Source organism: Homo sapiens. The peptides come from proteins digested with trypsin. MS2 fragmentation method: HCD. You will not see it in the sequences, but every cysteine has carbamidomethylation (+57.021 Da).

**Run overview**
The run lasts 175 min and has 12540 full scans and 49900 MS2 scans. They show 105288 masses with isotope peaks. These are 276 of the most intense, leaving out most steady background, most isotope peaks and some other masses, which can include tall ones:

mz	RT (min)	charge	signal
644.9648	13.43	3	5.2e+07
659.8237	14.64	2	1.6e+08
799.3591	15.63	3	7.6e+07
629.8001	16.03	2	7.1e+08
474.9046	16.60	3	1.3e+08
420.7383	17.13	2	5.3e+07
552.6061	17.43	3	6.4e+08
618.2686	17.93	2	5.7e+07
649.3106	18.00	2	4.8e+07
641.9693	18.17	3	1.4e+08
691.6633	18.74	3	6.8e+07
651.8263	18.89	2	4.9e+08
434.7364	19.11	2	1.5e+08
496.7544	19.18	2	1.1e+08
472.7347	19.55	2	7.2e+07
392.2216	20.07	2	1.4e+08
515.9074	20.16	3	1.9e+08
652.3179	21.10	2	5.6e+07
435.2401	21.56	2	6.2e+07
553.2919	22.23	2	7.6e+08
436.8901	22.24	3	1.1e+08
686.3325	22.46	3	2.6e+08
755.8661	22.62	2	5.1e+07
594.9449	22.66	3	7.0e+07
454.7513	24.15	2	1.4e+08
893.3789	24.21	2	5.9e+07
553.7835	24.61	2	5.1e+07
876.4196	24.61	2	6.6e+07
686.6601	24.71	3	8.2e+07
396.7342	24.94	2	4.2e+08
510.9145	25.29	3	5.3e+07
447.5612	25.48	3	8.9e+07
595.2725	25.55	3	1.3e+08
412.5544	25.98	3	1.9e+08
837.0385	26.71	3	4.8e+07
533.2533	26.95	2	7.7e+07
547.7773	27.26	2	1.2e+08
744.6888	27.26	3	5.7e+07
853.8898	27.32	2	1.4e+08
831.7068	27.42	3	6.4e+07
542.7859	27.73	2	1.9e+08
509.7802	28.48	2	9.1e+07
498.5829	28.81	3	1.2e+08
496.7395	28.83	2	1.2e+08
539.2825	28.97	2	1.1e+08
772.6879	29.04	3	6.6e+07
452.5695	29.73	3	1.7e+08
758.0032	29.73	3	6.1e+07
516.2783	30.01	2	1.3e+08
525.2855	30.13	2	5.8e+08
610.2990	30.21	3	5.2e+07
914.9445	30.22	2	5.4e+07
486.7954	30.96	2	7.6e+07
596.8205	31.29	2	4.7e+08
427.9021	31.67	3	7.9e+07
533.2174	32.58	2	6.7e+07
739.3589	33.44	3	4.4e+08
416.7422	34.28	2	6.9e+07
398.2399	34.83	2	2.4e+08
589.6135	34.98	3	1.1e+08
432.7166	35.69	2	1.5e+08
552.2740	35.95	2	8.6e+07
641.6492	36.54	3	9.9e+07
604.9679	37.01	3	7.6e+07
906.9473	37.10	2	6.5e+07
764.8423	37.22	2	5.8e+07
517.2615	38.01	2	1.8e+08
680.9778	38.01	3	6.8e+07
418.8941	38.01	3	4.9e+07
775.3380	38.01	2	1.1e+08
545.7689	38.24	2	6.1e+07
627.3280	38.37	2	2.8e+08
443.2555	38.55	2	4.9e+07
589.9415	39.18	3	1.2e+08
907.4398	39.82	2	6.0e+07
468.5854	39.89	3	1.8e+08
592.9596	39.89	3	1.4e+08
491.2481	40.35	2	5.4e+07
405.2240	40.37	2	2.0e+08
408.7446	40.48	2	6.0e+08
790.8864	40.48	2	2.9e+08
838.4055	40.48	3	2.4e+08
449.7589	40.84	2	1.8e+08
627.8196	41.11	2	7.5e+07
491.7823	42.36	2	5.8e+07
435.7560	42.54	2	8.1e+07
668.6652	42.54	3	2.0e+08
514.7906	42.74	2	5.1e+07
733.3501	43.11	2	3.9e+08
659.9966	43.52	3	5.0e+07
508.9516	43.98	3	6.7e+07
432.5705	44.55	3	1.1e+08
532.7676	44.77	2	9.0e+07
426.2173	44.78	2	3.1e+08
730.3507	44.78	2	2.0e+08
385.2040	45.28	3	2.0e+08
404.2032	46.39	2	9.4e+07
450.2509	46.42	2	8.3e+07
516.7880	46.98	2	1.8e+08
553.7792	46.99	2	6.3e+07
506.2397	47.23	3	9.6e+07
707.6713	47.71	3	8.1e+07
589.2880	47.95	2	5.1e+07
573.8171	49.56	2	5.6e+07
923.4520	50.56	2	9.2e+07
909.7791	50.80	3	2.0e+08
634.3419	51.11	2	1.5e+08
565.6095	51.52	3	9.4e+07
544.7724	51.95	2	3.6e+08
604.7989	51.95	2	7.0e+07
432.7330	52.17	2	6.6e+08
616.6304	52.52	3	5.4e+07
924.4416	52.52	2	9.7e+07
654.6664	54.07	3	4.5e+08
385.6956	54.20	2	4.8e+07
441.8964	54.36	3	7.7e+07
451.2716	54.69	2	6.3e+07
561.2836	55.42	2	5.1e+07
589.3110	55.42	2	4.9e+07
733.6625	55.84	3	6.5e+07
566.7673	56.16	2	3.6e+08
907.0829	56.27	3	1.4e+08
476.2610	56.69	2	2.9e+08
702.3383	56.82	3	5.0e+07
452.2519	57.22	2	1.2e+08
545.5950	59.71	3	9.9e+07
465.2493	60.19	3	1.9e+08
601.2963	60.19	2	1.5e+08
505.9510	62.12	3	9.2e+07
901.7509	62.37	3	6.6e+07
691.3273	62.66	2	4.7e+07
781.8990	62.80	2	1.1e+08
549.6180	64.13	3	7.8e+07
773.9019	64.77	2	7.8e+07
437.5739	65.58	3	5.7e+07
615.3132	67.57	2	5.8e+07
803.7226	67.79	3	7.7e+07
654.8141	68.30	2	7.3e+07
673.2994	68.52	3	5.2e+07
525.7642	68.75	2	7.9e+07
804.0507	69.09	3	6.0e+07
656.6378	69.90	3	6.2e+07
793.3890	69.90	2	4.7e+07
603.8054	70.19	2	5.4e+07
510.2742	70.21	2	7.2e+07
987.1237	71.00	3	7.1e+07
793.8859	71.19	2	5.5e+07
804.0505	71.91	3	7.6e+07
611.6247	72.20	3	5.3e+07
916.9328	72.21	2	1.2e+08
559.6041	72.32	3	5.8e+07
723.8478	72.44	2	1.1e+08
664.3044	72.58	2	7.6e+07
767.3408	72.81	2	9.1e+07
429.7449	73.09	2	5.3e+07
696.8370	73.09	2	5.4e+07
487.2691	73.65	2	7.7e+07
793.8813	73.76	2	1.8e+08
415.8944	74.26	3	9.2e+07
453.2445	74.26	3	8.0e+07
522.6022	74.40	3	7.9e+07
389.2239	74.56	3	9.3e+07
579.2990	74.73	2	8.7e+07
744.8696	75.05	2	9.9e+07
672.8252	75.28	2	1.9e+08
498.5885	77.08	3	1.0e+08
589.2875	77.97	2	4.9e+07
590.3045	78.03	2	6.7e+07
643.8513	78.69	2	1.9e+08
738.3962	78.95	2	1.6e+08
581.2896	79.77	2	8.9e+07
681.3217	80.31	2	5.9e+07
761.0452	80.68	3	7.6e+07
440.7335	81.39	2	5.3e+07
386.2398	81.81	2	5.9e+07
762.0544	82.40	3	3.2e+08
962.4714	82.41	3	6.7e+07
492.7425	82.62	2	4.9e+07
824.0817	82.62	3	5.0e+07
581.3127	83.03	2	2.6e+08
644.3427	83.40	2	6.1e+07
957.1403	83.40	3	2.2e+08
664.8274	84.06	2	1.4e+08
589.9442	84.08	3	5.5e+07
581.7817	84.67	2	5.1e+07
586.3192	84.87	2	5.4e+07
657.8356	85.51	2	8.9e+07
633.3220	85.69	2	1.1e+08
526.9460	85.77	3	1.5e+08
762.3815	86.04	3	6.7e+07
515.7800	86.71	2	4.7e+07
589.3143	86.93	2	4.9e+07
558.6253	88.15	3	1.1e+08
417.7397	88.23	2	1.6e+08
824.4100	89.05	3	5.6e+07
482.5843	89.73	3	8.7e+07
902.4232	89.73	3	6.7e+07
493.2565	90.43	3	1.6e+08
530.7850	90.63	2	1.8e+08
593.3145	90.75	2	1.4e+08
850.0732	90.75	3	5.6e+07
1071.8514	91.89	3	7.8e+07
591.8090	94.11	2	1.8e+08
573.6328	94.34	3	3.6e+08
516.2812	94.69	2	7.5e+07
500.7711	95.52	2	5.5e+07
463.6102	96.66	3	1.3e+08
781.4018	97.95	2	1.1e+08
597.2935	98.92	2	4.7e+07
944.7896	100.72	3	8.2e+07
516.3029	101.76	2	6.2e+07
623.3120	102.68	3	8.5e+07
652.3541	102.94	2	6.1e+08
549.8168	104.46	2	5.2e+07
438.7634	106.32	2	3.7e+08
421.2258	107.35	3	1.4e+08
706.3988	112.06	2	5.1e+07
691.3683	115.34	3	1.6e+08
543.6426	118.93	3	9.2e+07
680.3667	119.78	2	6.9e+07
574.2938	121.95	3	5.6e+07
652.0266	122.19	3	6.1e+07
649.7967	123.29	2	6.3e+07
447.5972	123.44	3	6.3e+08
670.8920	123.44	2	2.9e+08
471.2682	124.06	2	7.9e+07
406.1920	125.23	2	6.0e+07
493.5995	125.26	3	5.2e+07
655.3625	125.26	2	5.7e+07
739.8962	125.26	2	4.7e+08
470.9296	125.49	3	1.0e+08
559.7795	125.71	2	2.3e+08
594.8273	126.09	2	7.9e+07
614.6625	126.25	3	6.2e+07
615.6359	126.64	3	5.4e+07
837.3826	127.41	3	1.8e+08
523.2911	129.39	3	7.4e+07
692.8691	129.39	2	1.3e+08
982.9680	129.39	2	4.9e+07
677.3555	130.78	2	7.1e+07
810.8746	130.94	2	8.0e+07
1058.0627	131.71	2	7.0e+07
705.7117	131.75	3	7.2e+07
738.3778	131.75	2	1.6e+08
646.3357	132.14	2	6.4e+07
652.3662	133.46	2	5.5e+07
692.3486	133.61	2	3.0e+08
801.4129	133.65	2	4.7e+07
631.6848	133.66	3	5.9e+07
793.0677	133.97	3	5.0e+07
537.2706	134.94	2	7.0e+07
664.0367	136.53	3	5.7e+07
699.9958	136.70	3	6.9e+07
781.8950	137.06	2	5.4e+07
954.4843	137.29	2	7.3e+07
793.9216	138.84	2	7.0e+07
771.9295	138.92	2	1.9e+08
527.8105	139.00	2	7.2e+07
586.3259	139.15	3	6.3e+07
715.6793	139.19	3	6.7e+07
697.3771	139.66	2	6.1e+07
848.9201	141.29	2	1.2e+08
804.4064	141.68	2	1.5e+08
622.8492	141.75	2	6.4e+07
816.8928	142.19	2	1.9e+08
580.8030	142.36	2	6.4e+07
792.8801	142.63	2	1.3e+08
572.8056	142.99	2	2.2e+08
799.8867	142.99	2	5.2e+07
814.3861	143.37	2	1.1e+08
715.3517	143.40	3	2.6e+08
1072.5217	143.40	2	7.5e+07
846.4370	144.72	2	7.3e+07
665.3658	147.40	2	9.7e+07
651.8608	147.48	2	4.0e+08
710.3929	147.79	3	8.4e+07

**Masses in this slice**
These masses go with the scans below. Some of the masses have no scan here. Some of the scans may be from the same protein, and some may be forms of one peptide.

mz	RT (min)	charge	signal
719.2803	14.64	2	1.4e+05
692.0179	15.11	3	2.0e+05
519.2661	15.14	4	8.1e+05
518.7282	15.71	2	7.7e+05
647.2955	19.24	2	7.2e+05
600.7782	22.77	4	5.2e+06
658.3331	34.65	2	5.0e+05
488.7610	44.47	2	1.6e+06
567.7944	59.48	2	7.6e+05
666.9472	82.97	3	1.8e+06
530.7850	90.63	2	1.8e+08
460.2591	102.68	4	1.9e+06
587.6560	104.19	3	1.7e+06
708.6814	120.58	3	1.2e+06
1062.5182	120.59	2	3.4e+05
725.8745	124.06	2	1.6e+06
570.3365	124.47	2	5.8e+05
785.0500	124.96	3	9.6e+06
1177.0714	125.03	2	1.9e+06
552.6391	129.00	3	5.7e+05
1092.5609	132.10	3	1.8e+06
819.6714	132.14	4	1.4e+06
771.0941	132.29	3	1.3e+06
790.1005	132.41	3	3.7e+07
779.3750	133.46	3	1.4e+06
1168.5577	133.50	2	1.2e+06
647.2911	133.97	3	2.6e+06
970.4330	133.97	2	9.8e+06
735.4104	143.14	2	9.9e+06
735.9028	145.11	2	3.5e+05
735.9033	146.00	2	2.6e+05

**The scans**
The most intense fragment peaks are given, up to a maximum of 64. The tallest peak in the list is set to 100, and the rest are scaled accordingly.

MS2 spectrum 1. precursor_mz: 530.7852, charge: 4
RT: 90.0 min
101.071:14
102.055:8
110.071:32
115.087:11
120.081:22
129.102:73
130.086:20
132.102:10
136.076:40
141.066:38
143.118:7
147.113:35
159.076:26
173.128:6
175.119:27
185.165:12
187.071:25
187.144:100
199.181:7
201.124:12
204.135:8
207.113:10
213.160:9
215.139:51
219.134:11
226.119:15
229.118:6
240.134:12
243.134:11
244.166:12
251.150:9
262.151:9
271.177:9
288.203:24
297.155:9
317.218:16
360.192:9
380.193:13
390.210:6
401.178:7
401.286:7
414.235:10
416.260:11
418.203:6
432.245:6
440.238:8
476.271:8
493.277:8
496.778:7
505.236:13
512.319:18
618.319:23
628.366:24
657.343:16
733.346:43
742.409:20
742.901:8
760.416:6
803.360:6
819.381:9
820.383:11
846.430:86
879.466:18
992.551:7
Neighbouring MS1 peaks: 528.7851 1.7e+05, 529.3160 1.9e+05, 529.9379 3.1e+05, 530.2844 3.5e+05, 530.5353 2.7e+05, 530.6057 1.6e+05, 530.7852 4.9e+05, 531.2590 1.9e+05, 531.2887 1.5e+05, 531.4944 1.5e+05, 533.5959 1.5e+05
Plausible peptides:
#1 ADGVKEPQTTVIHNPVDGIK with an M+2 precursor | 85%
Protein: a variant or close relative of Calcium/calmodulin-dependent protein kinase type II subunit beta (CAMK2B, Q13554)
Peak identities: imm Q = 101.071, imm E = 102.055, imm H = 110.071, y1-H2O = 129.102, y1-NH3 = 130.086, y1 = 147.113, a2 = 159.076, b2 = 187.071, y3 = 317.218, y4-H2O = 414.235, y4 = 432.245, y8++ = 440.238, y9++ = 496.778, y6 = 628.366, y7 = 742.409, y8 = 879.466, y9 = 992.551

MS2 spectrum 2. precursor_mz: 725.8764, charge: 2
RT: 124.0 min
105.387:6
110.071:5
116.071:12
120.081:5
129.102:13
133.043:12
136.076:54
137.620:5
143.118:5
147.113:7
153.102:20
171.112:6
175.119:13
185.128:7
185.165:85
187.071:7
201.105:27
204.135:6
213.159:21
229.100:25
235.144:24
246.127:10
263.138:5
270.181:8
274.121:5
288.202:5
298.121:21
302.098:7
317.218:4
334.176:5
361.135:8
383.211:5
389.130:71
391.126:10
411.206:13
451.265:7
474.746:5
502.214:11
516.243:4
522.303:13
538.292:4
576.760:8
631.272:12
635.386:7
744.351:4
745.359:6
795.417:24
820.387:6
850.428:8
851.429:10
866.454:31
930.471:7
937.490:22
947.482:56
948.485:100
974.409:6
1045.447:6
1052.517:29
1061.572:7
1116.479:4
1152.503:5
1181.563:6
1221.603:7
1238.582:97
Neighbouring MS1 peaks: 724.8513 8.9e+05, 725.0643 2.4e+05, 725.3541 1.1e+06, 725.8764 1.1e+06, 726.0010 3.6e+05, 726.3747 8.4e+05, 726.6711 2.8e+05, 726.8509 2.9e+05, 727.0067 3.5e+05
Plausible peptides:
#1 VIGEDAACIAYIR | 90%
Protein: Calcium/calmodulin-dependent protein kinase type II subunit beta (CAMK2B, Q13554) (or a close relative)
Peak identities: imm C(cam) = 133.043, imm Y = 136.076, y1 = 175.119, a2 = 185.165, b2 = 213.159, b3 = 270.181, y2 = 288.202, internal GED = 302.098, y3 = 451.265, y4 = 522.303, y5 = 635.386, y6 = 795.417, y7 = 866.454, y8 = 937.490, y9 = 1052.517, y10 = 1181.563, y11 = 1238.582

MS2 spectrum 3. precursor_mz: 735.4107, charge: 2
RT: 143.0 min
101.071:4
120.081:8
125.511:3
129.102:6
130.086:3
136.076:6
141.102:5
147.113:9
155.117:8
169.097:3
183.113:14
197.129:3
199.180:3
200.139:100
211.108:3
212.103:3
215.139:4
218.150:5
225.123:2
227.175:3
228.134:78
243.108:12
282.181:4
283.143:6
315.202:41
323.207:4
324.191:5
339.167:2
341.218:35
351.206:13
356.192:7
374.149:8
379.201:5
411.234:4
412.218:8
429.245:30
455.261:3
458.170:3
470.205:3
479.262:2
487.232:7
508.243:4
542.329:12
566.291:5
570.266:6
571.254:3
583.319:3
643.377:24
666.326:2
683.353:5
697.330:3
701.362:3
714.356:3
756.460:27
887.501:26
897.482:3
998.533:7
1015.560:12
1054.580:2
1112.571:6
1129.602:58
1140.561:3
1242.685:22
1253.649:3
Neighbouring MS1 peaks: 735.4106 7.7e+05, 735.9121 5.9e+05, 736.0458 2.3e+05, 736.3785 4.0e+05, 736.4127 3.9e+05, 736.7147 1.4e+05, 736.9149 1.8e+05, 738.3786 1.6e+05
Plausible peptides:
#1 NLINQMLTINPAK | 99%
Protein: Calcium/calmodulin-dependent protein kinase type II subunit beta (CAMK2B, Q13554) (or a close relative)
Peak identities: imm Q = 101.071, y1-H2O = 129.102, y1-NH3 = 130.086, internal PA-CO = 141.102, y1 = 147.113, internal PA = 169.097, internal LT-H2O = 197.129, internal LI-CO = 199.180, a2 = 200.139, b2-NH3 = 211.108, internal NP = 212.103, internal LT = 215.139, y2 = 218.150, internal LI = 227.175, b2 = 228.134, internal NQ = 243.108, y3 = 315.202, b3-H2O = 323.207, b3-NH3 = 324.191, b3 = 341.218, internal INQ = 356.192, internal NQM = 374.149, y4-H2O = 411.234, y4-NH3 = 412.218, y4 = 429.245, b4 = 455.261, internal INQM = 487.232, y5 = 542.329, b5-NH3 = 566.291, b5 = 583.319, y6 = 643.377, b6-NH3 = 697.330, b6 = 714.356, y7 = 756.460, y8 = 887.501, y9-NH3 = 998.533, y9 = 1015.560, y10-NH3 = 1112.571, y10 = 1129.602, y11 = 1242.685

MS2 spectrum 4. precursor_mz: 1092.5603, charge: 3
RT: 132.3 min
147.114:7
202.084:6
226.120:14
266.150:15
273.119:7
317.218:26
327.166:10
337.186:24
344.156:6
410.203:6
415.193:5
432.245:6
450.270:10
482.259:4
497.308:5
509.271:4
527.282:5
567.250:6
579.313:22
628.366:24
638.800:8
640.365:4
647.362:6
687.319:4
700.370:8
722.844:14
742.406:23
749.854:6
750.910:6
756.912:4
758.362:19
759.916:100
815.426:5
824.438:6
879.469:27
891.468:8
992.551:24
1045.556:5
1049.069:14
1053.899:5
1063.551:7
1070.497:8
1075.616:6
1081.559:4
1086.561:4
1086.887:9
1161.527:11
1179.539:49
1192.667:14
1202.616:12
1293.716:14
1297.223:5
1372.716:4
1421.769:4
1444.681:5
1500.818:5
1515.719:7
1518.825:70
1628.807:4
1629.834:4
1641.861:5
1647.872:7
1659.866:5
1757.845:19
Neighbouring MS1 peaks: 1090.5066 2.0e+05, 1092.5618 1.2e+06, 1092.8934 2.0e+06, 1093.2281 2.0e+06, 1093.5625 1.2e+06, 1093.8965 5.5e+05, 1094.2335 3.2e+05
Plausible peptides:
#1 NSAAATS(ph)PKGTLPPAALEPQTTVIHNPVDGIK | 85%
#2 NSAAAT(ph)SPKGTLPPAALEPQTTVIHNPVDGIK | 10%
Protein: Calcium/calmodulin-dependent protein kinase type II subunit beta (CAMK2B, Q13554)
Peak identities under the best match: y1 = 147.114, b2 = 202.084, internal PQ = 226.120, internal PPA = 266.150, b3 = 273.119, y3 = 317.218, internal PQT = 327.166, internal PPAA = 337.186, b4 = 344.156, b5 = 415.193, y4 = 432.245, internal PPAAL = 450.270, internal PAALE = 482.259, internal PKGTL = 497.308, internal PQTTV = 527.282, internal PPAALE = 579.313, y6 = 628.366, b13++ = 638.800, internal PQTTVI = 640.365, y12++ = 647.362, b14++ = 687.319, b15++ = 722.844, y7 = 742.406, b16-NH3++ = 749.854, y14-H2O++ = 750.910, b16++ = 758.362, y14++ = 759.916, y15-H2O++ = 815.426, y15++ = 824.438, y8 = 879.469, y9 = 992.551, y20++ = 1049.069, b12-H3PO4 = 1081.559, parent-H2O+++ = 1086.561, parent-NH3+++ = 1086.887, b12-H2O = 1161.527, b12 = 1179.539, y11 = 1192.667, y12 = 1293.716, y25++ = 1297.223, y13 = 1421.769, b15 = 1444.681, y14-H2O = 1500.818, b16 = 1515.719, y14 = 1518.825, b17 = 1628.807, y15 = 1647.872, b18-H3PO4 = 1659.866, b18 = 1757.845

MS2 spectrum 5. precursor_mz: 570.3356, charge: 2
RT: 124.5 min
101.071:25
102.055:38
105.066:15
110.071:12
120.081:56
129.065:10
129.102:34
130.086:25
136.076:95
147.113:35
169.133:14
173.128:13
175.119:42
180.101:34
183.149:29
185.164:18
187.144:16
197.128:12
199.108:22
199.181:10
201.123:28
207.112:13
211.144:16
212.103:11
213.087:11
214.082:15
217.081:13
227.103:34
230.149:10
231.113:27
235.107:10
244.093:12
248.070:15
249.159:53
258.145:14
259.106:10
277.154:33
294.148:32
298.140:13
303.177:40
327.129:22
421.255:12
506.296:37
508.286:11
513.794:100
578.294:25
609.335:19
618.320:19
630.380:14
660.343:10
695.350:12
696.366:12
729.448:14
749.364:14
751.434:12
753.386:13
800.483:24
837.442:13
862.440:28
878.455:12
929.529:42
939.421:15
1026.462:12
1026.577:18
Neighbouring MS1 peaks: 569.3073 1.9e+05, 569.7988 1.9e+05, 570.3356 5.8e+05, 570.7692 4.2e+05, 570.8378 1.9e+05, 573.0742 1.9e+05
Plausible peptides:
#1 LPEAVQLIEK | 99%
Protein: Gamma-soluble NSF attachment protein (NAPG, Q99747)
Peak identities: imm Q = 101.071, imm E = 102.055, y1-H2O = 129.102, y1-NH3 = 130.086, y1 = 147.113, a2 = 183.149, b2 = 211.144, y2-H2O = 258.145, internal PEA = 298.140, y9++ = 513.794, y5 = 630.380, y6 = 729.448, b7 = 751.434, y7 = 800.483, y8 = 929.529, y9 = 1026.577

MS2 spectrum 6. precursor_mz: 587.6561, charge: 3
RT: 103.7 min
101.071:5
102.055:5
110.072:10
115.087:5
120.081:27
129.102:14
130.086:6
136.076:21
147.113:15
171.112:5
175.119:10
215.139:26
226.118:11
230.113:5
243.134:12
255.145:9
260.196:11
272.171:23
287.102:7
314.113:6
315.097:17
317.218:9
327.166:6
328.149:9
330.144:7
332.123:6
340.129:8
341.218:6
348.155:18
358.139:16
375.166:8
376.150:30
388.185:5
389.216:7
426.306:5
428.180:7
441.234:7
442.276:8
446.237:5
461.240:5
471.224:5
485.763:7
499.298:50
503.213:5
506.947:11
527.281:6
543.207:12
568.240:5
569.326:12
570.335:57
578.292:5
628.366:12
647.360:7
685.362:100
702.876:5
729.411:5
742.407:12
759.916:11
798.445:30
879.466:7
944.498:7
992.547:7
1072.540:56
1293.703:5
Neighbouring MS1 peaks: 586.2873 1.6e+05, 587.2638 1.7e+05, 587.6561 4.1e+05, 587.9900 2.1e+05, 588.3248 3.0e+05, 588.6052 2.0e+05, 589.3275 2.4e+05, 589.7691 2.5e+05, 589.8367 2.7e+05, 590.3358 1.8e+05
Against scan 4, this peptide measures about 1514.71 Da lighter. Shared peaks include that scan's y3, y6, y7, y8, y9, y12, y12++ and y14++. Moved by the same mass: scan 4's b18 to 243.134 (b2 here).
Plausible peptides:
#1 LEPQTTVIHNPVDGIK | 99%
Protein: Calcium/calmodulin-dependent protein kinase type II subunit beta (CAMK2B, Q13554)
Peak identities: imm Q = 101.071, imm E = 102.055, imm H = 110.072, y1-H2O = 129.102, y1-NH3 = 130.086, y1 = 147.113, a2 = 215.139, b2 = 243.134, y2 = 260.196, y3 = 317.218, y14+++ = 506.947, y6 = 628.366, y12++ = 647.360, y13-NH3++ = 702.876, y7 = 742.407, y14++ = 759.916, y8 = 879.466, y9 = 992.547, y12 = 1293.703

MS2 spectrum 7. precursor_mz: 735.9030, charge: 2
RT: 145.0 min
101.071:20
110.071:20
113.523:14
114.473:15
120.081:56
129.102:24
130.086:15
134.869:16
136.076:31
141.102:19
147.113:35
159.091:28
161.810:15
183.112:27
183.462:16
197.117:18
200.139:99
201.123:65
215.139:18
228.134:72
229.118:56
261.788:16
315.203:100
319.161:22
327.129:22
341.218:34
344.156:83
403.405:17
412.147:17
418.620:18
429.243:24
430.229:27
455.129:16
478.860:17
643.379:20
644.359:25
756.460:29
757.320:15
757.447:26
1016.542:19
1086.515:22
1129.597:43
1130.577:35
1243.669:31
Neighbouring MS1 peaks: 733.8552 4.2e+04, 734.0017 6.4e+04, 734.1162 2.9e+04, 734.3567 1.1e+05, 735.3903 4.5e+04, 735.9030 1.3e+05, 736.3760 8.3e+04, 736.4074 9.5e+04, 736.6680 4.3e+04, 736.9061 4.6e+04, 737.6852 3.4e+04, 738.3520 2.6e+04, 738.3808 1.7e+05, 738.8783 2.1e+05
Against scan 3, this peptide measures about 0.98 Da heavier. Shared peaks include that scan's b2, b3, y1 and y3. Moved by the same mass: scan 3's y4 to 430.229, y6 to 644.359, y7 to 757.447, y9 to 1016.542, y10 to 1130.577.
Plausible peptides:
#1 NLINQMLTIN(deam)PAK | 70%
#2 NLINQ(deam)MLTINPAK | 20%
Protein: Calcium/calmodulin-dependent protein kinase type II subunit beta (CAMK2B, Q13554) (or a close relative)
Peak identities under the best match: imm Q = 101.071, y1-H2O = 129.102, y1-NH3 = 130.086, y1 = 147.113, a2 = 200.139, y2-NH3 = 201.123, internal LT = 215.139, b2 = 228.134, internal IN(deam) = 229.118, y3 = 315.203, b3 = 341.218, y4 = 430.229, y6 = 644.359, y7 = 757.447, y9 = 1016.542, y10 = 1130.577, y11 = 1243.669

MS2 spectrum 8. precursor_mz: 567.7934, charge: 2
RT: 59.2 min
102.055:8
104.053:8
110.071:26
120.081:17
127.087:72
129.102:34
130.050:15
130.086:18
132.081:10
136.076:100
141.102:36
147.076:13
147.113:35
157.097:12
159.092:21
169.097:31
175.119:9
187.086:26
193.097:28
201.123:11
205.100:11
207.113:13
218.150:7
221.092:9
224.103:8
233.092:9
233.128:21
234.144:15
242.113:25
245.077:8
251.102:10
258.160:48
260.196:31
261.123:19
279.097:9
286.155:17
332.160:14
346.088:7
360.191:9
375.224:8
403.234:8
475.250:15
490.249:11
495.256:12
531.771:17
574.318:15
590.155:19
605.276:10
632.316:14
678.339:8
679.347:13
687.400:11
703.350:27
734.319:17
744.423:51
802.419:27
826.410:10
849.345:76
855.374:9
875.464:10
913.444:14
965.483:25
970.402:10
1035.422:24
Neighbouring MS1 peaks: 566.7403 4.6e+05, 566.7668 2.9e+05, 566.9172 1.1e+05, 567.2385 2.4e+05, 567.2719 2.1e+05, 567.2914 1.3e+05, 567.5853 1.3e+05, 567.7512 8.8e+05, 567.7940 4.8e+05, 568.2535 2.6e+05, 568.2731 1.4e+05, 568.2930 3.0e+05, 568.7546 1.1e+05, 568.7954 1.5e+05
Plausible peptides:
#1 GTTMGLVEQAK | 99%
Protein: Calcium/calmodulin-dependent protein kinase type II subunit beta (CAMK2B, Q13554)
Peak identities: imm E = 102.055, imm M = 104.053, y1-H2O = 129.102, y1-NH3 = 130.086, y1 = 147.113, y2-NH3 = 201.123, y2 = 218.150, b3-H2O = 242.113, y4 = 475.250, y5 = 574.318, y6 = 687.400, y7 = 744.423, y8 = 875.464

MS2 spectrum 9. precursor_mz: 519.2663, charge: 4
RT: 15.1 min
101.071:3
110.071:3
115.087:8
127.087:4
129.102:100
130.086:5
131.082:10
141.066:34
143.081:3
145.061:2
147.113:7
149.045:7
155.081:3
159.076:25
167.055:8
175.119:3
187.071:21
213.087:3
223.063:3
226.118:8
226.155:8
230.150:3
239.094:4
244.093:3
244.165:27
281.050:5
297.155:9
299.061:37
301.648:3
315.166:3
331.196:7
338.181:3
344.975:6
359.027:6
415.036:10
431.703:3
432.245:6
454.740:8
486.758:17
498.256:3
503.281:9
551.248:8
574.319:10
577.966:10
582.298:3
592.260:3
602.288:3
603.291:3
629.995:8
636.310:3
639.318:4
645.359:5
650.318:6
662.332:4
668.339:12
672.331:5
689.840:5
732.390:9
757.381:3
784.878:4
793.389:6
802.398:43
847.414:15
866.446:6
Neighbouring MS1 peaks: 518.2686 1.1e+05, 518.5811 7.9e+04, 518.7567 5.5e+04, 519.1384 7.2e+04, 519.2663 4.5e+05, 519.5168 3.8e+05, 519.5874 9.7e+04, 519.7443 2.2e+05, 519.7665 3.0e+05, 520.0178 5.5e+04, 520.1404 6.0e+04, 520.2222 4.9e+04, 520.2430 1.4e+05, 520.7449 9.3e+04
Plausible peptides:
#1 ADGVKPQTNSTKN(deam)SAAATSPK | 98%
Protein: Calcium/calmodulin-dependent protein kinase type II subunit beta (CAMK2B, Q13554)
Peak identities: imm Q = 101.071, y1-H2O = 129.102, y1-NH3 = 130.086, y1 = 147.113, a2 = 159.076, b2 = 187.071, y2-H2O = 226.155, b3 = 244.093, y2 = 244.165, internal AAAT = 315.166, y3 = 331.196, y4 = 432.245, y5 = 503.281, y6 = 574.319, y17+++ = 577.966, y12++ = 582.298, y19+++ = 629.995, y13++ = 639.318, y7 = 645.359, y20+++ = 668.339, y14++ = 689.840, y8 = 732.390, y16-H2O++ = 793.389, y16++ = 802.398, y9 = 847.414, y17++ = 866.446

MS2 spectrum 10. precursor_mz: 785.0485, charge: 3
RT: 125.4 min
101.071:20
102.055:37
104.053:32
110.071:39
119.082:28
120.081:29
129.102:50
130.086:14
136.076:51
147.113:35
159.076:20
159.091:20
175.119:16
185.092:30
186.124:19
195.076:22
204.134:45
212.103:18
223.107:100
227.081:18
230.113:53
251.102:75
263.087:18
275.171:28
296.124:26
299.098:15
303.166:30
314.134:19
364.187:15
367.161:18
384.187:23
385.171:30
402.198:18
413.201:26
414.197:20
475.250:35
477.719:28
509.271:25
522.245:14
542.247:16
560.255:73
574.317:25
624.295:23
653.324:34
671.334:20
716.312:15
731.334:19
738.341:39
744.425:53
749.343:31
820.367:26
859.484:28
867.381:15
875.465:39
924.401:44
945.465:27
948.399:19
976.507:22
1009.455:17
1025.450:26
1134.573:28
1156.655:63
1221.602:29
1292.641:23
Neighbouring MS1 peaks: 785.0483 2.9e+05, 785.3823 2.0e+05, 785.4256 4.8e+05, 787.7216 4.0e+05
Compared with scan 8, this peptide measures about 1218.55 Da heavier. Recurring here: that scan's y1, y4, y5, y7 and y8.
Plausible peptides:
#1 QTTAPATMSTAASGTTMGLVEQAK | 99%
Protein: Calcium/calmodulin-dependent protein kinase type II subunit beta (CAMK2B, Q13554)
Peak identities: a1 = 101.071, imm E = 102.055, imm M = 104.053, y1-H2O = 129.102, y1-NH3 = 130.086, y1 = 147.113, b2-H2O = 212.103, b2 = 230.113, a3 = 303.166, b3-NH3 = 314.134, b4-H2O = 384.187, b4-NH3 = 385.171, b4 = 402.198, y4 = 475.250, y5 = 574.317, b7-H2O = 653.324, b7 = 671.334, y7 = 744.425, y8 = 875.465, y9 = 976.507, y11 = 1134.573, y12 = 1221.602, y13 = 1292.641

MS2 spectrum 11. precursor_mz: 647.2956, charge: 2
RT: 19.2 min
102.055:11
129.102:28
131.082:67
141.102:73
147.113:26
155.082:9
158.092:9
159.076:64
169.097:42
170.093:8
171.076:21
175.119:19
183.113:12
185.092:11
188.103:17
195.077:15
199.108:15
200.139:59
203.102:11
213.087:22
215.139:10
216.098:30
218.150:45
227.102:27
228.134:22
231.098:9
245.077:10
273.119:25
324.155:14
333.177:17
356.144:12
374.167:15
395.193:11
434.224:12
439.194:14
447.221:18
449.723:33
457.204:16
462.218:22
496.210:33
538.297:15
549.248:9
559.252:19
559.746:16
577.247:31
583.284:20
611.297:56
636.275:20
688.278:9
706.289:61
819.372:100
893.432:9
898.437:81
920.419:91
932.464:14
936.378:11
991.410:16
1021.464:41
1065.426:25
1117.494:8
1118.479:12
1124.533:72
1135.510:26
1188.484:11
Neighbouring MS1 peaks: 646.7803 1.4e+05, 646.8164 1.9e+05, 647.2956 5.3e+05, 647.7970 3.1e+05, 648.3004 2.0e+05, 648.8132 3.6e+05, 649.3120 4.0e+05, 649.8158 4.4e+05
Plausible peptides:
#1 SANTTIEDEDAK | 99%
Protein: Calcium/calmodulin-dependent protein kinase type II subunit beta (CAMK2B, Q13554)
Peak identities: imm E = 102.055, y1-H2O = 129.102, a2 = 131.082, y1 = 147.113, b2 = 159.076, internal TT-H2O = 185.092, internal NT-CO = 188.103, y2-H2O = 200.139, internal TT = 203.102, internal TI = 215.139, internal NT = 216.098, y2 = 218.150, internal ED = 245.077, b3 = 273.119, y3 = 333.177, b4 = 374.167, b5-H2O = 457.204, y4 = 462.218, y10-H2O++ = 559.252, y10-NH3++ = 559.746, y5 = 577.247, y6-H2O = 688.278, y6 = 706.289, y7 = 819.372, y8 = 920.419, y9 = 1021.464, y10-H2O = 1117.494, y10-NH3 = 1118.479, y10 = 1135.510

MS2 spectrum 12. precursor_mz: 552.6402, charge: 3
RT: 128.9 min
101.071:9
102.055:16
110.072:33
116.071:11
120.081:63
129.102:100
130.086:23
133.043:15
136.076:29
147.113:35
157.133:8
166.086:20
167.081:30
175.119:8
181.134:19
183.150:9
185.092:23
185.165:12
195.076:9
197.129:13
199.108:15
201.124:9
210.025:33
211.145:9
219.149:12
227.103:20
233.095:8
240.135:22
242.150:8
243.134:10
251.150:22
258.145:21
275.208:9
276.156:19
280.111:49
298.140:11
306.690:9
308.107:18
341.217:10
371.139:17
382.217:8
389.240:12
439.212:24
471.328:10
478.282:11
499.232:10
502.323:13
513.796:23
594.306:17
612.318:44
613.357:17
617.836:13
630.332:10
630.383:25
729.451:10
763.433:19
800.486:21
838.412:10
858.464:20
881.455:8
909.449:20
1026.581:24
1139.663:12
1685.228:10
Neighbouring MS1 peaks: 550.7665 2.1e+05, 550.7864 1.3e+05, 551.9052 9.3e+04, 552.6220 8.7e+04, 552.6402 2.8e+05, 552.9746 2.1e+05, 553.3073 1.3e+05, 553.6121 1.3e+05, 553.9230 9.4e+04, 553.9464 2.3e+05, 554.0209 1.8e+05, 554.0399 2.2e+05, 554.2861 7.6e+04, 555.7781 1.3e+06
Against scan 5, the neutral mass is about 516.24 Da heavier. The peaks in common include that scan's y1, y5, y6, y7, y9 and y9++.
Plausible peptides:
#1 EMQKLPEAVQLIEK | 99%
Protein: Gamma-soluble NSF attachment protein (NAPG, Q99747)
Peak identities: imm Q = 101.071, a1 = 102.055, y1-H2O = 129.102, y1-NH3 = 130.086, y1 = 147.113, a2 = 233.095, y2-H2O = 258.145, y2 = 276.156, internal PEA = 298.140, y5-H2O++ = 306.690, internal VQL = 341.217, b3-H2O = 371.139, y3 = 389.240, b4-H2O = 499.232, y4 = 502.323, y9++ = 513.796, b5-H2O = 612.318, y5-NH3 = 613.357, b5 = 630.332, y5 = 630.383, y6 = 729.451, y7 = 800.486, b7-H2O = 838.412, b8-H2O = 909.449, y9 = 1026.581, y10 = 1139.663

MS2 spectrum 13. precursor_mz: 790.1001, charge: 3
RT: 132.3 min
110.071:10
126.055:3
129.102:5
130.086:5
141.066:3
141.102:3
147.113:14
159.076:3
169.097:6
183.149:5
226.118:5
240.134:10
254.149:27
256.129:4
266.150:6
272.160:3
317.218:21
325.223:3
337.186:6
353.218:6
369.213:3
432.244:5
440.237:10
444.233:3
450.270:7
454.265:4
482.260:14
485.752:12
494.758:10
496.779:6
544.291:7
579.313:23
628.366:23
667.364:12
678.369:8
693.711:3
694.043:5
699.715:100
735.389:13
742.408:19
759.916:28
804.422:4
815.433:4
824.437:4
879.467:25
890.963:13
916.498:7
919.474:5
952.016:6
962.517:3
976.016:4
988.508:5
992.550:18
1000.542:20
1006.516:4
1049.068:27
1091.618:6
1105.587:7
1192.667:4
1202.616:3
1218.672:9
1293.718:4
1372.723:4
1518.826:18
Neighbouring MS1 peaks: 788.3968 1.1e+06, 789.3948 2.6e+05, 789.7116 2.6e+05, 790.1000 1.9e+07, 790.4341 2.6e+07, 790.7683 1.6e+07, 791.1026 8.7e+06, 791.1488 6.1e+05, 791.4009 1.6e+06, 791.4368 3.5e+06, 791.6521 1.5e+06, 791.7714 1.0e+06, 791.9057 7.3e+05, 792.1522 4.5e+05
Against scan 6, this peptide measures about 607.33 Da heavier. Shared peaks include that scan's y1, y3, y6, y7, y8, y9, y12 and y14++.
Plausible peptides:
#1 GTLPPAALEPQTTVIHNPVDGIK | 99%
Protein: Calcium/calmodulin-dependent protein kinase type II subunit beta (CAMK2B, Q13554)
Peak identities: imm H = 110.071, y1-H2O = 129.102, y1-NH3 = 130.086, b2-H2O = 141.066, internal PA-CO = 141.102, y1 = 147.113, b2 = 159.076, internal PA = 169.097, internal PQ = 226.118, internal PAA = 240.134, b3-H2O = 254.149, internal PPA = 266.150, b3 = 272.160, y3 = 317.218, internal PPAA = 337.186, internal PAAL = 353.218, b4 = 369.213, y4 = 432.244, y8++ = 440.237, internal PPAAL = 450.270, internal PAALE = 482.260, y9++ = 496.779, internal PPAALE = 579.313, y6 = 628.366, y20+++ = 699.715, y7 = 742.408, y14++ = 759.916, y15-H2O++ = 815.433, y15++ = 824.437, y8 = 879.467, y17++ = 916.498, y18++ = 952.016, y9 = 992.550, y19++ = 1000.542, y20++ = 1049.068, y10 = 1091.618, y11 = 1192.667, y12 = 1293.718, y14 = 1518.826

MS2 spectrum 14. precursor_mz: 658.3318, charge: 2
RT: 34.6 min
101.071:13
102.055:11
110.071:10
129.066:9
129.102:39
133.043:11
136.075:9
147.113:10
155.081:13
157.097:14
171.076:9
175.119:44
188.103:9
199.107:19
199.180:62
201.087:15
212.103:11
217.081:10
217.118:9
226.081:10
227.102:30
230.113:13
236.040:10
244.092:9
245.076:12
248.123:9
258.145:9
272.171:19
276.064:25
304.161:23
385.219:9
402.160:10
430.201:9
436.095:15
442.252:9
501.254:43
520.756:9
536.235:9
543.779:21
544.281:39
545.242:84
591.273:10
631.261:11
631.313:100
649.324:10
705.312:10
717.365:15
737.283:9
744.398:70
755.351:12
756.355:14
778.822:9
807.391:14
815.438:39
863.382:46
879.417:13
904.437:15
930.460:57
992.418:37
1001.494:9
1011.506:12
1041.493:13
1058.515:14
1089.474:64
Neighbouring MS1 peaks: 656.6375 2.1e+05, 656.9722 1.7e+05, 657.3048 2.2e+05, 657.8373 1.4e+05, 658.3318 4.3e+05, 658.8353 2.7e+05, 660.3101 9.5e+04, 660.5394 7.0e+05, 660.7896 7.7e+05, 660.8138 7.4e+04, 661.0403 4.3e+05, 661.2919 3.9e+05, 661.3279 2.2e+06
Plausible peptides:
#1 VGTQDAISSANPR | 99%
Protein: Arf-GAP with GTPase, ANK repeat and PH domain-containing protein 1 (AGAP1, Q9UPQ3)
Peak identities: imm Q = 101.071, a2 = 129.102, b2 = 157.097, y1 = 175.119, b3 = 258.145, y2 = 272.171, internal GTQD = 402.160, y10-H2O++ = 520.756, y5 = 544.281, y6 = 631.313, parent-H2O++ = 649.324, y7 = 744.398, b8-NH3 = 755.351, y8 = 815.438, b10 = 930.460, y10-NH3 = 1041.493, y10 = 1058.515

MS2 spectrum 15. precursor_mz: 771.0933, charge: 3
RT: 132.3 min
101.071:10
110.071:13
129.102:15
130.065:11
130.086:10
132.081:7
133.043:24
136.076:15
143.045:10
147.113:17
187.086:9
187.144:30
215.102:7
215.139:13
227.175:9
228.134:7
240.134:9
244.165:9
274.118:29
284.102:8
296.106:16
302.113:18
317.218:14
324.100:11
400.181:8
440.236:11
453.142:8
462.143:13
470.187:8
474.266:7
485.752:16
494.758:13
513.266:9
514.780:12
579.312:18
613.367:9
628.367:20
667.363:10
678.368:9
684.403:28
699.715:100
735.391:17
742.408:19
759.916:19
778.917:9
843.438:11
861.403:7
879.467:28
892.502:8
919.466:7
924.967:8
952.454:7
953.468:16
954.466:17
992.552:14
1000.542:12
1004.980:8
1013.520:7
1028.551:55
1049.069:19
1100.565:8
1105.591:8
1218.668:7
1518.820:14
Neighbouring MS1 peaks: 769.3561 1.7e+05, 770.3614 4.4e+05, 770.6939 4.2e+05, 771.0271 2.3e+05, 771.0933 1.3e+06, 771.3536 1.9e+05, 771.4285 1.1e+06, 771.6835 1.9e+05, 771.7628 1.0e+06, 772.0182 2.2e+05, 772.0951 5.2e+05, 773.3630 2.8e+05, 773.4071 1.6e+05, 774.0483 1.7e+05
Compared with scan 13, this peptide measures about 57.02 Da lighter. Recurring here: scan 13's y8, y8++, y9, y14, y14++, y19++, y20++ and y20+++. Moved by the same mass: scan 13's b3 to 215.139 (b2 here).
Plausible peptides:
#1 TLPPAALEPQTTVIHNPVDGIK | 90%
Protein: Calcium/calmodulin-dependent protein kinase type II subunit beta (CAMK2B, Q13554)
Peak identities: imm Q = 101.071, imm H = 110.071, y1-H2O = 129.102, y1-NH3 = 130.086, y1 = 147.113, a2 = 187.144, b2 = 215.139, internal PAA = 240.134, y3 = 317.218, y8++ = 440.236, internal PPAALE = 579.312, y6 = 628.367, y19+++ = 667.363, y20+++ = 699.715, y7 = 742.408, y14++ = 759.916, y8 = 879.467, y9 = 992.552, y19++ = 1000.542, y20++ = 1049.069, y14 = 1518.820

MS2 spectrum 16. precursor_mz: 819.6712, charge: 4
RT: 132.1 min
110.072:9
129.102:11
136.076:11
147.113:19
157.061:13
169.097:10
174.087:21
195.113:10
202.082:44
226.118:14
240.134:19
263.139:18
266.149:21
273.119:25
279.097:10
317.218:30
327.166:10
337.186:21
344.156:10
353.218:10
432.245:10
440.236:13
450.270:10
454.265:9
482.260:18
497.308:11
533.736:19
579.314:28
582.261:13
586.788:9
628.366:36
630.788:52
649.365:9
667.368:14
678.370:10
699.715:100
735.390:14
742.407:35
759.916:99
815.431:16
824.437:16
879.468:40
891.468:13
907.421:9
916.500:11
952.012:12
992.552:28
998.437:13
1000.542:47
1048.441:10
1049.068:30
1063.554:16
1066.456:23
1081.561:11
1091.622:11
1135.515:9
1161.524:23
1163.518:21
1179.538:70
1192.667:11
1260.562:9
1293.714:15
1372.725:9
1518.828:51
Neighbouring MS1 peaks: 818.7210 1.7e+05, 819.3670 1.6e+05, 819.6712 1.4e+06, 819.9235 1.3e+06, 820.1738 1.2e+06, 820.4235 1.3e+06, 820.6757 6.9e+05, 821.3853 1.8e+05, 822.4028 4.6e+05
The same neutral mass as scan 4, in a different charge state and at about the same time. The peaks in common include scan 4's y8, y9, y11, y12, y14, y14++, y15++ and y20++.
Plausible peptides:
#1 NSAAATS(ph)PKGTLPPAALEPQTTVIHNPVDGIK | 85%
#2 NSAAAT(ph)SPKGTLPPAALEPQTTVIHNPVDGIK | 15%
Protein: Calcium/calmodulin-dependent protein kinase type II subunit beta (CAMK2B, Q13554)
Peak identities under the best match: imm H = 110.072, y1-H2O = 129.102, y1 = 147.113, internal PA = 169.097, a2 = 174.087, internal PP = 195.113, b2 = 202.082, internal PQ = 226.118, internal PAA = 240.134, internal PPA = 266.149, b3 = 273.119, y3 = 317.218, internal PQT = 327.166, internal PPAA = 337.186, b4 = 344.156, internal PAAL = 353.218, y4 = 432.245, y8++ = 440.236, internal PPAAL = 450.270, internal PAALE = 482.260, internal PKGTL = 497.308, b11++ = 533.736, internal PPAALE = 579.314, y6 = 628.366, y19+++ = 667.368, y20+++ = 699.715, y7 = 742.407, y14++ = 759.916, y15++ = 824.437, y8 = 879.468, y17++ = 916.500, y18++ = 952.012, y9 = 992.552, y19++ = 1000.542, b11-H2O = 1048.441, y20++ = 1049.068, b11 = 1066.456, b12-H3PO4 = 1081.561, y10 = 1091.622, b12-H2O = 1161.524, b12 = 1179.538, y11 = 1192.667, y12 = 1293.714, y14 = 1518.828

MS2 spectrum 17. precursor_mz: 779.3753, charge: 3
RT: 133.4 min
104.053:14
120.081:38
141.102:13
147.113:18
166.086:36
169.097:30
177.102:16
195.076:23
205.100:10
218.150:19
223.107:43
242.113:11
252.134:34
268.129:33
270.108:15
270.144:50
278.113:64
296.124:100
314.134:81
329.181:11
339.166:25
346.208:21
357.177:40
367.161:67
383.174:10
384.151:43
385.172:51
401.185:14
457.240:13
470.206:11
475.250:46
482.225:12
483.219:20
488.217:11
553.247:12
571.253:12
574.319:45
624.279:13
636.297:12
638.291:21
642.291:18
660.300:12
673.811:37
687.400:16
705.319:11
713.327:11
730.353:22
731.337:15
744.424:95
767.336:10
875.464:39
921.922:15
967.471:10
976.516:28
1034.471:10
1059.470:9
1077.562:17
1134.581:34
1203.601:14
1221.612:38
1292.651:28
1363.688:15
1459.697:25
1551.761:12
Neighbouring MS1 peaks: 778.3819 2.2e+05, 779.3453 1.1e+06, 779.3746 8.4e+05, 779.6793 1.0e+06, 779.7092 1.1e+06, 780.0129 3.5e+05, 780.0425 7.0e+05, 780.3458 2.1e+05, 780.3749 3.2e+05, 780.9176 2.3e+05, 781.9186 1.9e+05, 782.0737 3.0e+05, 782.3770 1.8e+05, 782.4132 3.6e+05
Relative to scan 10, this peptide measures about 17.02 Da lighter. Shared peaks include that scan's y4, y5, y7, y8, y9, y11, y12 and y13. Moved by the same mass: scan 10's b4 to 385.172.
Plausible peptides:
#1 (pyro)-QTTAPATMSTAASGTTMGLVEQAK | 99%
Protein: Calcium/calmodulin-dependent protein kinase type II subunit beta (CAMK2B, Q13554)
Peak identities: imm M = 104.053, internal AP-CO = 141.102, y1 = 147.113, internal AP = 169.097, b2-H2O = 195.076, y2 = 218.150, internal TAP-H2O = 252.134, internal TAP = 270.144, b3-H2O = 296.124, b3 = 314.134, y3-NH3 = 329.181, y3 = 346.208, a4 = 357.177, b4-H2O = 367.161, b4 = 385.172, internal PATM = 401.185, y4-H2O = 457.240, y4 = 475.250, b5 = 482.225, internal PATMS = 488.217, y5 = 574.319, b7-H2O = 636.297, y6 = 687.400, y7 = 744.424, b8-H2O = 767.336, y8 = 875.464, y20-H2O++ = 967.471, y9 = 976.516, y10 = 1077.562, y11 = 1134.581, y12-H2O = 1203.601, y12 = 1221.612, y13 = 1292.651, y14 = 1363.688, y16 = 1551.761

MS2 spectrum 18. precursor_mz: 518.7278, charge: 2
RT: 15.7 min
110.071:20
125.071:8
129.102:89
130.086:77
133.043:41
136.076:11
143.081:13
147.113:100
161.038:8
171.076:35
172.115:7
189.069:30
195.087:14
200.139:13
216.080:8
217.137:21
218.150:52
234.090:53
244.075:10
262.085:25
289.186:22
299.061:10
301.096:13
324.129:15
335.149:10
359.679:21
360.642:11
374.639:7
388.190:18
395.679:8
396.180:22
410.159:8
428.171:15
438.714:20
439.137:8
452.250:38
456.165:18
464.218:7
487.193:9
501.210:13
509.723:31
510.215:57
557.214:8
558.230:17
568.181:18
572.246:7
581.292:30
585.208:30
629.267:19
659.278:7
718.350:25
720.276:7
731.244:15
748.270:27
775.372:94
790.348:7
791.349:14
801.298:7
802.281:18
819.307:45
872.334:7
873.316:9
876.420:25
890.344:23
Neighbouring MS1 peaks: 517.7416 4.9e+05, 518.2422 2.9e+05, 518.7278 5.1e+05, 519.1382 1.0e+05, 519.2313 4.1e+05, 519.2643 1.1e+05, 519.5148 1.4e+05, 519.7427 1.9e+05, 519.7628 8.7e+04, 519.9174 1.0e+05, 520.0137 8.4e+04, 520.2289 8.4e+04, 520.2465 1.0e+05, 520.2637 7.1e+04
Plausible peptides:
#1 CTGHEYAAK | 99%
Protein: Calcium/calmodulin-dependent protein kinase type II subunit beta (CAMK2B, Q13554)
Peak identities: imm H = 110.071, y1-H2O = 129.102, y1-NH3 = 130.086, a1 = 133.043, imm Y = 136.076, internal AA = 143.081, y1 = 147.113, internal GH = 195.087, y2-H2O = 200.139, y2 = 218.150, a2 = 234.090, b2-H2O = 244.075, b2 = 262.085, y3 = 289.186, b3-H2O = 301.096, internal GHE = 324.129, y6++ = 359.679, b6++ = 374.639, y7++ = 388.190, b7++ = 410.159, a4 = 428.171, y8++ = 438.714, y4 = 452.250, b4 = 456.165, internal GHEY = 487.193, internal HEYA = 501.210, parent-H2O++ = 509.723, parent-NH3++ = 510.215, a5 = 557.214, y5 = 581.292, b5 = 585.208, y6 = 718.350, a6 = 720.276, b6 = 748.270, y7 = 775.372, b7-H2O = 801.298, b7 = 819.307, b8-H2O = 872.334, y8 = 876.420, b8 = 890.344

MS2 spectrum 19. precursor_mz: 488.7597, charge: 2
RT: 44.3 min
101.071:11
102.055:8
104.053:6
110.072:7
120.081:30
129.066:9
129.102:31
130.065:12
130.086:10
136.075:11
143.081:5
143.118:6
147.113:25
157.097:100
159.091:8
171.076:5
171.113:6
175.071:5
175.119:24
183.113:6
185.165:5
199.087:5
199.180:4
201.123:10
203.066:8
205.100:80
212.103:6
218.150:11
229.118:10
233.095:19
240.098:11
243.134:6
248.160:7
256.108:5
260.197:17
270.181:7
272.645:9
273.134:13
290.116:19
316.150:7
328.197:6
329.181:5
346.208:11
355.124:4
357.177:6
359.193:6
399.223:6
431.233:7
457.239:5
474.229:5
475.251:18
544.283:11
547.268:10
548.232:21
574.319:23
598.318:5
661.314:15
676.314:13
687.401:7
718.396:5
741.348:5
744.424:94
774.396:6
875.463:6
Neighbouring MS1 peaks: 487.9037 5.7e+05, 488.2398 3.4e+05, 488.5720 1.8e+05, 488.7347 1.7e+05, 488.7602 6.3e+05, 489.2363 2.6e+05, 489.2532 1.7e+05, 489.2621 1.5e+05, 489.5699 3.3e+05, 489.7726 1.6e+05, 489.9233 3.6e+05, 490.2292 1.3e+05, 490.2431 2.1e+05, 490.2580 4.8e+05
Against scan 8, this peptide measures about 158.07 Da lighter. Shared peaks include that scan's y1, y2, y4, y5, y6, y7 and y8.
Plausible peptides:
#1 TMGLVEQAK | 99%
Protein: Calcium/calmodulin-dependent protein kinase type II subunit beta (CAMK2B, Q13554)
Peak identities: imm Q = 101.071, imm E = 102.055, imm M = 104.053, y1-H2O = 129.102, y1-NH3 = 130.086, internal GL-CO = 143.118, y1 = 147.113, internal GL = 171.113, y2-NH3 = 201.123, a2 = 205.100, y2 = 218.150, internal VE = 229.118, b2 = 233.095, internal GLV = 270.181, b3 = 290.116, y3-H2O = 328.197, y3-NH3 = 329.181, y3 = 346.208, internal VEQ = 357.177, internal GLVE = 399.223, y4-H2O = 457.239, y4 = 475.251, y5 = 574.319, y6 = 687.401, y7 = 744.424, y8 = 875.463

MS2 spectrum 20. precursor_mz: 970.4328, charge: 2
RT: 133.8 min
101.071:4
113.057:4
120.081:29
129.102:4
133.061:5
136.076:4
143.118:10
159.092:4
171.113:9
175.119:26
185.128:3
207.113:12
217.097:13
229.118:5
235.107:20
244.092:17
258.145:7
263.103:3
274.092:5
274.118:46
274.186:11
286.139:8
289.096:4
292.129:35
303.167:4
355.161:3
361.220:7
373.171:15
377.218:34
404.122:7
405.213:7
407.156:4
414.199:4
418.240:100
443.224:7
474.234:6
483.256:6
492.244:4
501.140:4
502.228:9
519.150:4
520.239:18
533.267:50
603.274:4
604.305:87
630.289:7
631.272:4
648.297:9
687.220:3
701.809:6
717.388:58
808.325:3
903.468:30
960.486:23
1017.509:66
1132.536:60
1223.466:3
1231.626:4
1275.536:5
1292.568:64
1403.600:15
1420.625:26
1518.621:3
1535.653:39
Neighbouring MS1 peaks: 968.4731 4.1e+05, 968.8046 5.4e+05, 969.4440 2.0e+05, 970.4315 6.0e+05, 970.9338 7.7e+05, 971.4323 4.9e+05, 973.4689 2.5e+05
Plausible peptides:
#1 FSGLDQCDGGWLADGSVR | 99%
Protein: Hyaluronan and proteoglycan link protein 2 (HAPLN2, Q9GZV7)
Peak identities: imm Q = 101.071, imm F = 120.081, internal GL-CO = 143.118, imm W = 159.092, internal GL = 171.113, y1 = 175.119, internal LA = 185.128, a2 = 207.113, b2-H2O = 217.097, internal LD = 229.118, b2 = 235.107, internal DQ = 244.092, internal SGL = 258.145, b3-H2O = 274.118, y2 = 274.186, internal GLD = 286.139, internal QC = 289.096, b3 = 292.129, y3 = 361.220, internal SGLD = 373.171, a4 = 377.218, internal DQC = 404.122, b4 = 405.213, internal GLDQ = 414.199, y4 = 418.240, a5 = 492.244, b5-H2O = 502.228, internal DQCD = 519.150, b5 = 520.239, y5 = 533.267, y6 = 604.305, b6-H2O = 630.289, b6-NH3 = 631.272, b6 = 648.297, y13-H2O++ = 701.809, y7 = 717.388, b7 = 808.325, y8 = 903.468, y9 = 960.486, y10 = 1017.509, y11 = 1132.536, b11 = 1223.466, y12-NH3 = 1275.536, y12 = 1292.568, y13-NH3 = 1403.600, y13 = 1420.625, y14-NH3 = 1518.621, y14 = 1535.653

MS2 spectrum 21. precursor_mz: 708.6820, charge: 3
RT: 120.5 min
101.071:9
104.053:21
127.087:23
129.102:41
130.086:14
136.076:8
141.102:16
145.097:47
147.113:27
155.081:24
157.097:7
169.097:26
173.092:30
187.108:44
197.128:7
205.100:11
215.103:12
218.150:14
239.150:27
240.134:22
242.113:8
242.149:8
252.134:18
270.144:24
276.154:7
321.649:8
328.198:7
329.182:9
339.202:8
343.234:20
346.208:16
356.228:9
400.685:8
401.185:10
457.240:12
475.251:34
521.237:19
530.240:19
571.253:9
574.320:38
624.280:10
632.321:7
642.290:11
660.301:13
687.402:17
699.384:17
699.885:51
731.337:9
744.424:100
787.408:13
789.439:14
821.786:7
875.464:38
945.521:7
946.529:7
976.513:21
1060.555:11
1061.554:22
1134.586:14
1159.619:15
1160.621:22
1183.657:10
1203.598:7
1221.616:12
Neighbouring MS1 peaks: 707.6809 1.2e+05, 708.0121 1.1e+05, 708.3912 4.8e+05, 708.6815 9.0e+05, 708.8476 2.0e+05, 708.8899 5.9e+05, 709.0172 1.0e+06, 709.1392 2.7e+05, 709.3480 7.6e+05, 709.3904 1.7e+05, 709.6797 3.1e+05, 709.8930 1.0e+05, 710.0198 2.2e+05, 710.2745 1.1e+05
Relative to scan 10, this peptide measures about 229.10 Da lighter. Recurring here: scan 10's y1, y4, y5, y7, y8, y9, y11 and y12.
Plausible peptides:
#1 TAPATMSTAASGTTMGLVEQAK | 99%
Protein: Calcium/calmodulin-dependent protein kinase type II subunit beta (CAMK2B, Q13554)
Peak identities: imm Q = 101.071, imm M = 104.053, y1-H2O = 129.102, y1-NH3 = 130.086, internal AP-CO = 141.102, a2 = 145.097, y1 = 147.113, b2-H2O = 155.081, internal AP = 169.097, b2 = 173.092, y2 = 218.150, internal APA = 240.134, a3 = 242.149, b3-H2O = 252.134, b3 = 270.144, y3-H2O = 328.198, y3-NH3 = 329.182, y3 = 346.208, internal PATM = 401.185, y4-H2O = 457.240, y4 = 475.251, y5 = 574.320, b7-H2O = 642.290, b7 = 660.301, y6 = 687.402, y7 = 744.424, y8 = 875.464, y9 = 976.513, y11 = 1134.586, y12-H2O = 1203.598, y12 = 1221.616

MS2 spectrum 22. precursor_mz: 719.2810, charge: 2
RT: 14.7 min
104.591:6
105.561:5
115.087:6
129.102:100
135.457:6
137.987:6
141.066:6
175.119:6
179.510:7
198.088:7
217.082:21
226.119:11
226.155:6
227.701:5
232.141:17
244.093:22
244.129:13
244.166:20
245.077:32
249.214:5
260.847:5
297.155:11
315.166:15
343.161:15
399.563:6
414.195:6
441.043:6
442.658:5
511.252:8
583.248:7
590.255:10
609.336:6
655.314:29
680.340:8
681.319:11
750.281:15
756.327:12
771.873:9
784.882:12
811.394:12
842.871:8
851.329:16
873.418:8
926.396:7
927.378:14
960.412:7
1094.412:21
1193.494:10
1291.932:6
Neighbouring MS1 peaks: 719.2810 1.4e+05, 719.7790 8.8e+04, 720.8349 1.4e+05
Plausible peptides:
#1 DEVNETCGEGDGR | 99%
Protein: Arf-GAP with GTPase, ANK repeat and PH domain-containing protein 1 (AGAP1, Q9UPQ3)
Peak identities: y1 = 175.119, a2 = 217.082, y2 = 232.141, internal GEG = 244.093, b2 = 245.077, internal EVN = 343.161, y6 = 590.255, y7 = 750.281, y8 = 851.329, y10 = 1094.412, y11 = 1193.494

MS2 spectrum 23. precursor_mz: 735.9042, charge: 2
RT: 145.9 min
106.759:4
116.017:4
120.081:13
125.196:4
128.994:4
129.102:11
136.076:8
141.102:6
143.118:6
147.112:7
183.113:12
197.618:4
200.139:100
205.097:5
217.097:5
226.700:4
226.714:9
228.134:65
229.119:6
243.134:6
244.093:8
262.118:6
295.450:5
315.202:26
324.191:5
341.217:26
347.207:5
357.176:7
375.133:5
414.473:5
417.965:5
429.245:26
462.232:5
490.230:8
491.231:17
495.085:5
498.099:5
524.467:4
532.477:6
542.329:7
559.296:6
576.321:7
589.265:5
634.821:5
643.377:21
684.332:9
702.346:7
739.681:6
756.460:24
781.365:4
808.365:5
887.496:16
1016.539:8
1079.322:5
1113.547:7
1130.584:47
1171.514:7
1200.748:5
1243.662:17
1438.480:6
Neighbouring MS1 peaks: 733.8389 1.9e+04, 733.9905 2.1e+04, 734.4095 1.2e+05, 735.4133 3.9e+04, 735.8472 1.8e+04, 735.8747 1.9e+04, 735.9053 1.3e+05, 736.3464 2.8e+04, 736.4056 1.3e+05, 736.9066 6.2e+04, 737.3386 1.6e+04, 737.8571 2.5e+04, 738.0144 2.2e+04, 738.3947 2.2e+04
Against scan 3, the neutral mass is about 0.99 Da heavier. Recurring here: that scan's b3, y1, y3, y4, y5, y6, y7 and y8. Shifted by that mass: scan 3's y9 to 1016.539, y10 to 1130.584, y11 to 1243.662.
Plausible peptides:
#1 NLINQ(deam)MLTINPAK | 90%
#2 NLIN(deam)QMLTINPAK | 10%
Protein: Calcium/calmodulin-dependent protein kinase type II subunit beta (CAMK2B, Q13554) (or a close relative)
Peak identities under the best match: y1-H2O = 129.102, y1 = 147.112, a2 = 200.139, b2 = 228.134, internal NQ(deam) = 244.093, y3 = 315.202, b3-NH3 = 324.191, b3 = 341.217, internal INQ(deam) = 357.176, internal NQ(deam)M = 375.133, y4 = 429.245, y5 = 542.329, y6 = 643.377, y7 = 756.460, y8 = 887.496, y9 = 1016.539, y10-NH3 = 1113.547, y10 = 1130.584, y11 = 1243.662

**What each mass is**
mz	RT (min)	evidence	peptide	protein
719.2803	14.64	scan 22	DEVNETCGEGDGR	AGAP1
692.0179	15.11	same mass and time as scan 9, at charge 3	ADGVKPQTNSTKN(deam)SAAATSPK	CAMK2B
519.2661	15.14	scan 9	ADGVKPQTNSTKN(deam)SAAATSPK	CAMK2B
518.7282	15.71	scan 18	CTGHEYAAK	CAMK2B
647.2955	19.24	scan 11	SANTTIEDEDAK	CAMK2B
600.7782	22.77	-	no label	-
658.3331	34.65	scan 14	VGTQDAISSANPR	AGAP1
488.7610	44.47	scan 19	TMGLVEQAK	CAMK2B
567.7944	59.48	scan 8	GTTMGLVEQAK	CAMK2B
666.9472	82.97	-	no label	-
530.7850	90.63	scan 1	ADGVKEPQTTVIHNPVDGIK with an M+2 precursor	a variant or close relative of CAMK2B
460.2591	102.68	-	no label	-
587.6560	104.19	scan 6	LEPQTTVIHNPVDGIK	CAMK2B
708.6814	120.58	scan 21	TAPATMSTAASGTTMGLVEQAK	CAMK2B
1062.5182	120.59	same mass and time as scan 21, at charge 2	TAPATMSTAASGTTMGLVEQAK	CAMK2B
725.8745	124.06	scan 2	VIGEDAACIAYIR	CAMK2B (or a close relative)
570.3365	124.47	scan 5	LPEAVQLIEK	NAPG
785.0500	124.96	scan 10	QTTAPATMSTAASGTTMGLVEQAK	CAMK2B
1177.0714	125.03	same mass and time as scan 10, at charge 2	QTTAPATMSTAASGTTMGLVEQAK	CAMK2B
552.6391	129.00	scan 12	EMQKLPEAVQLIEK	NAPG
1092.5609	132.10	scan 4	NSAAATS(ph)PKGTLPPAALEPQTTVIHNPVDGIK (site uncertain)	CAMK2B
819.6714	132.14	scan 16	NSAAATS(ph)PKGTLPPAALEPQTTVIHNPVDGIK (site uncertain)	CAMK2B
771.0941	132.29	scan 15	TLPPAALEPQTTVIHNPVDGIK	CAMK2B
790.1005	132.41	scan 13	GTLPPAALEPQTTVIHNPVDGIK	CAMK2B
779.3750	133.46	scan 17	(pyro)-QTTAPATMSTAASGTTMGLVEQAK	CAMK2B
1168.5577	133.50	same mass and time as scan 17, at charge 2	(pyro)-QTTAPATMSTAASGTTMGLVEQAK	CAMK2B
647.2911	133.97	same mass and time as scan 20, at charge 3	FSGLDQCDGGWLADGSVR	HAPLN2
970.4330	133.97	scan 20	FSGLDQCDGGWLADGSVR	HAPLN2
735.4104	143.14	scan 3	NLINQMLTINPAK	CAMK2B (or a close relative)
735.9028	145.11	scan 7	NLINQMLTIN(deam)PAK (site uncertain)	CAMK2B (or a close relative)
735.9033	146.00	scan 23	NLINQ(deam)MLTINPAK (site uncertain)	CAMK2B (or a close relative)

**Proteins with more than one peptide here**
- Scans 1, 2, 3, 4, 6, 7, 8, 9, 10, 11, 13, 15, 16, 17, 18, 19, 21 and 23: 14 peptides of Calcium/calmodulin-dependent protein kinase type II subunit beta (CAMK2B, Q13554) or of its close relatives.
- Scans 5 and 12: 2 peptides of Gamma-soluble NSF attachment protein (NAPG, Q99747). These scans cover residues 87-100 of its 312 residues.
- Scans 14 and 22: 2 peptides of Arf-GAP with GTPase, ANK repeat and PH domain-containing protein 1 (AGAP1, Q9UPQ3). These scans cover residues 176-188 and 758-770 of its 857 residues.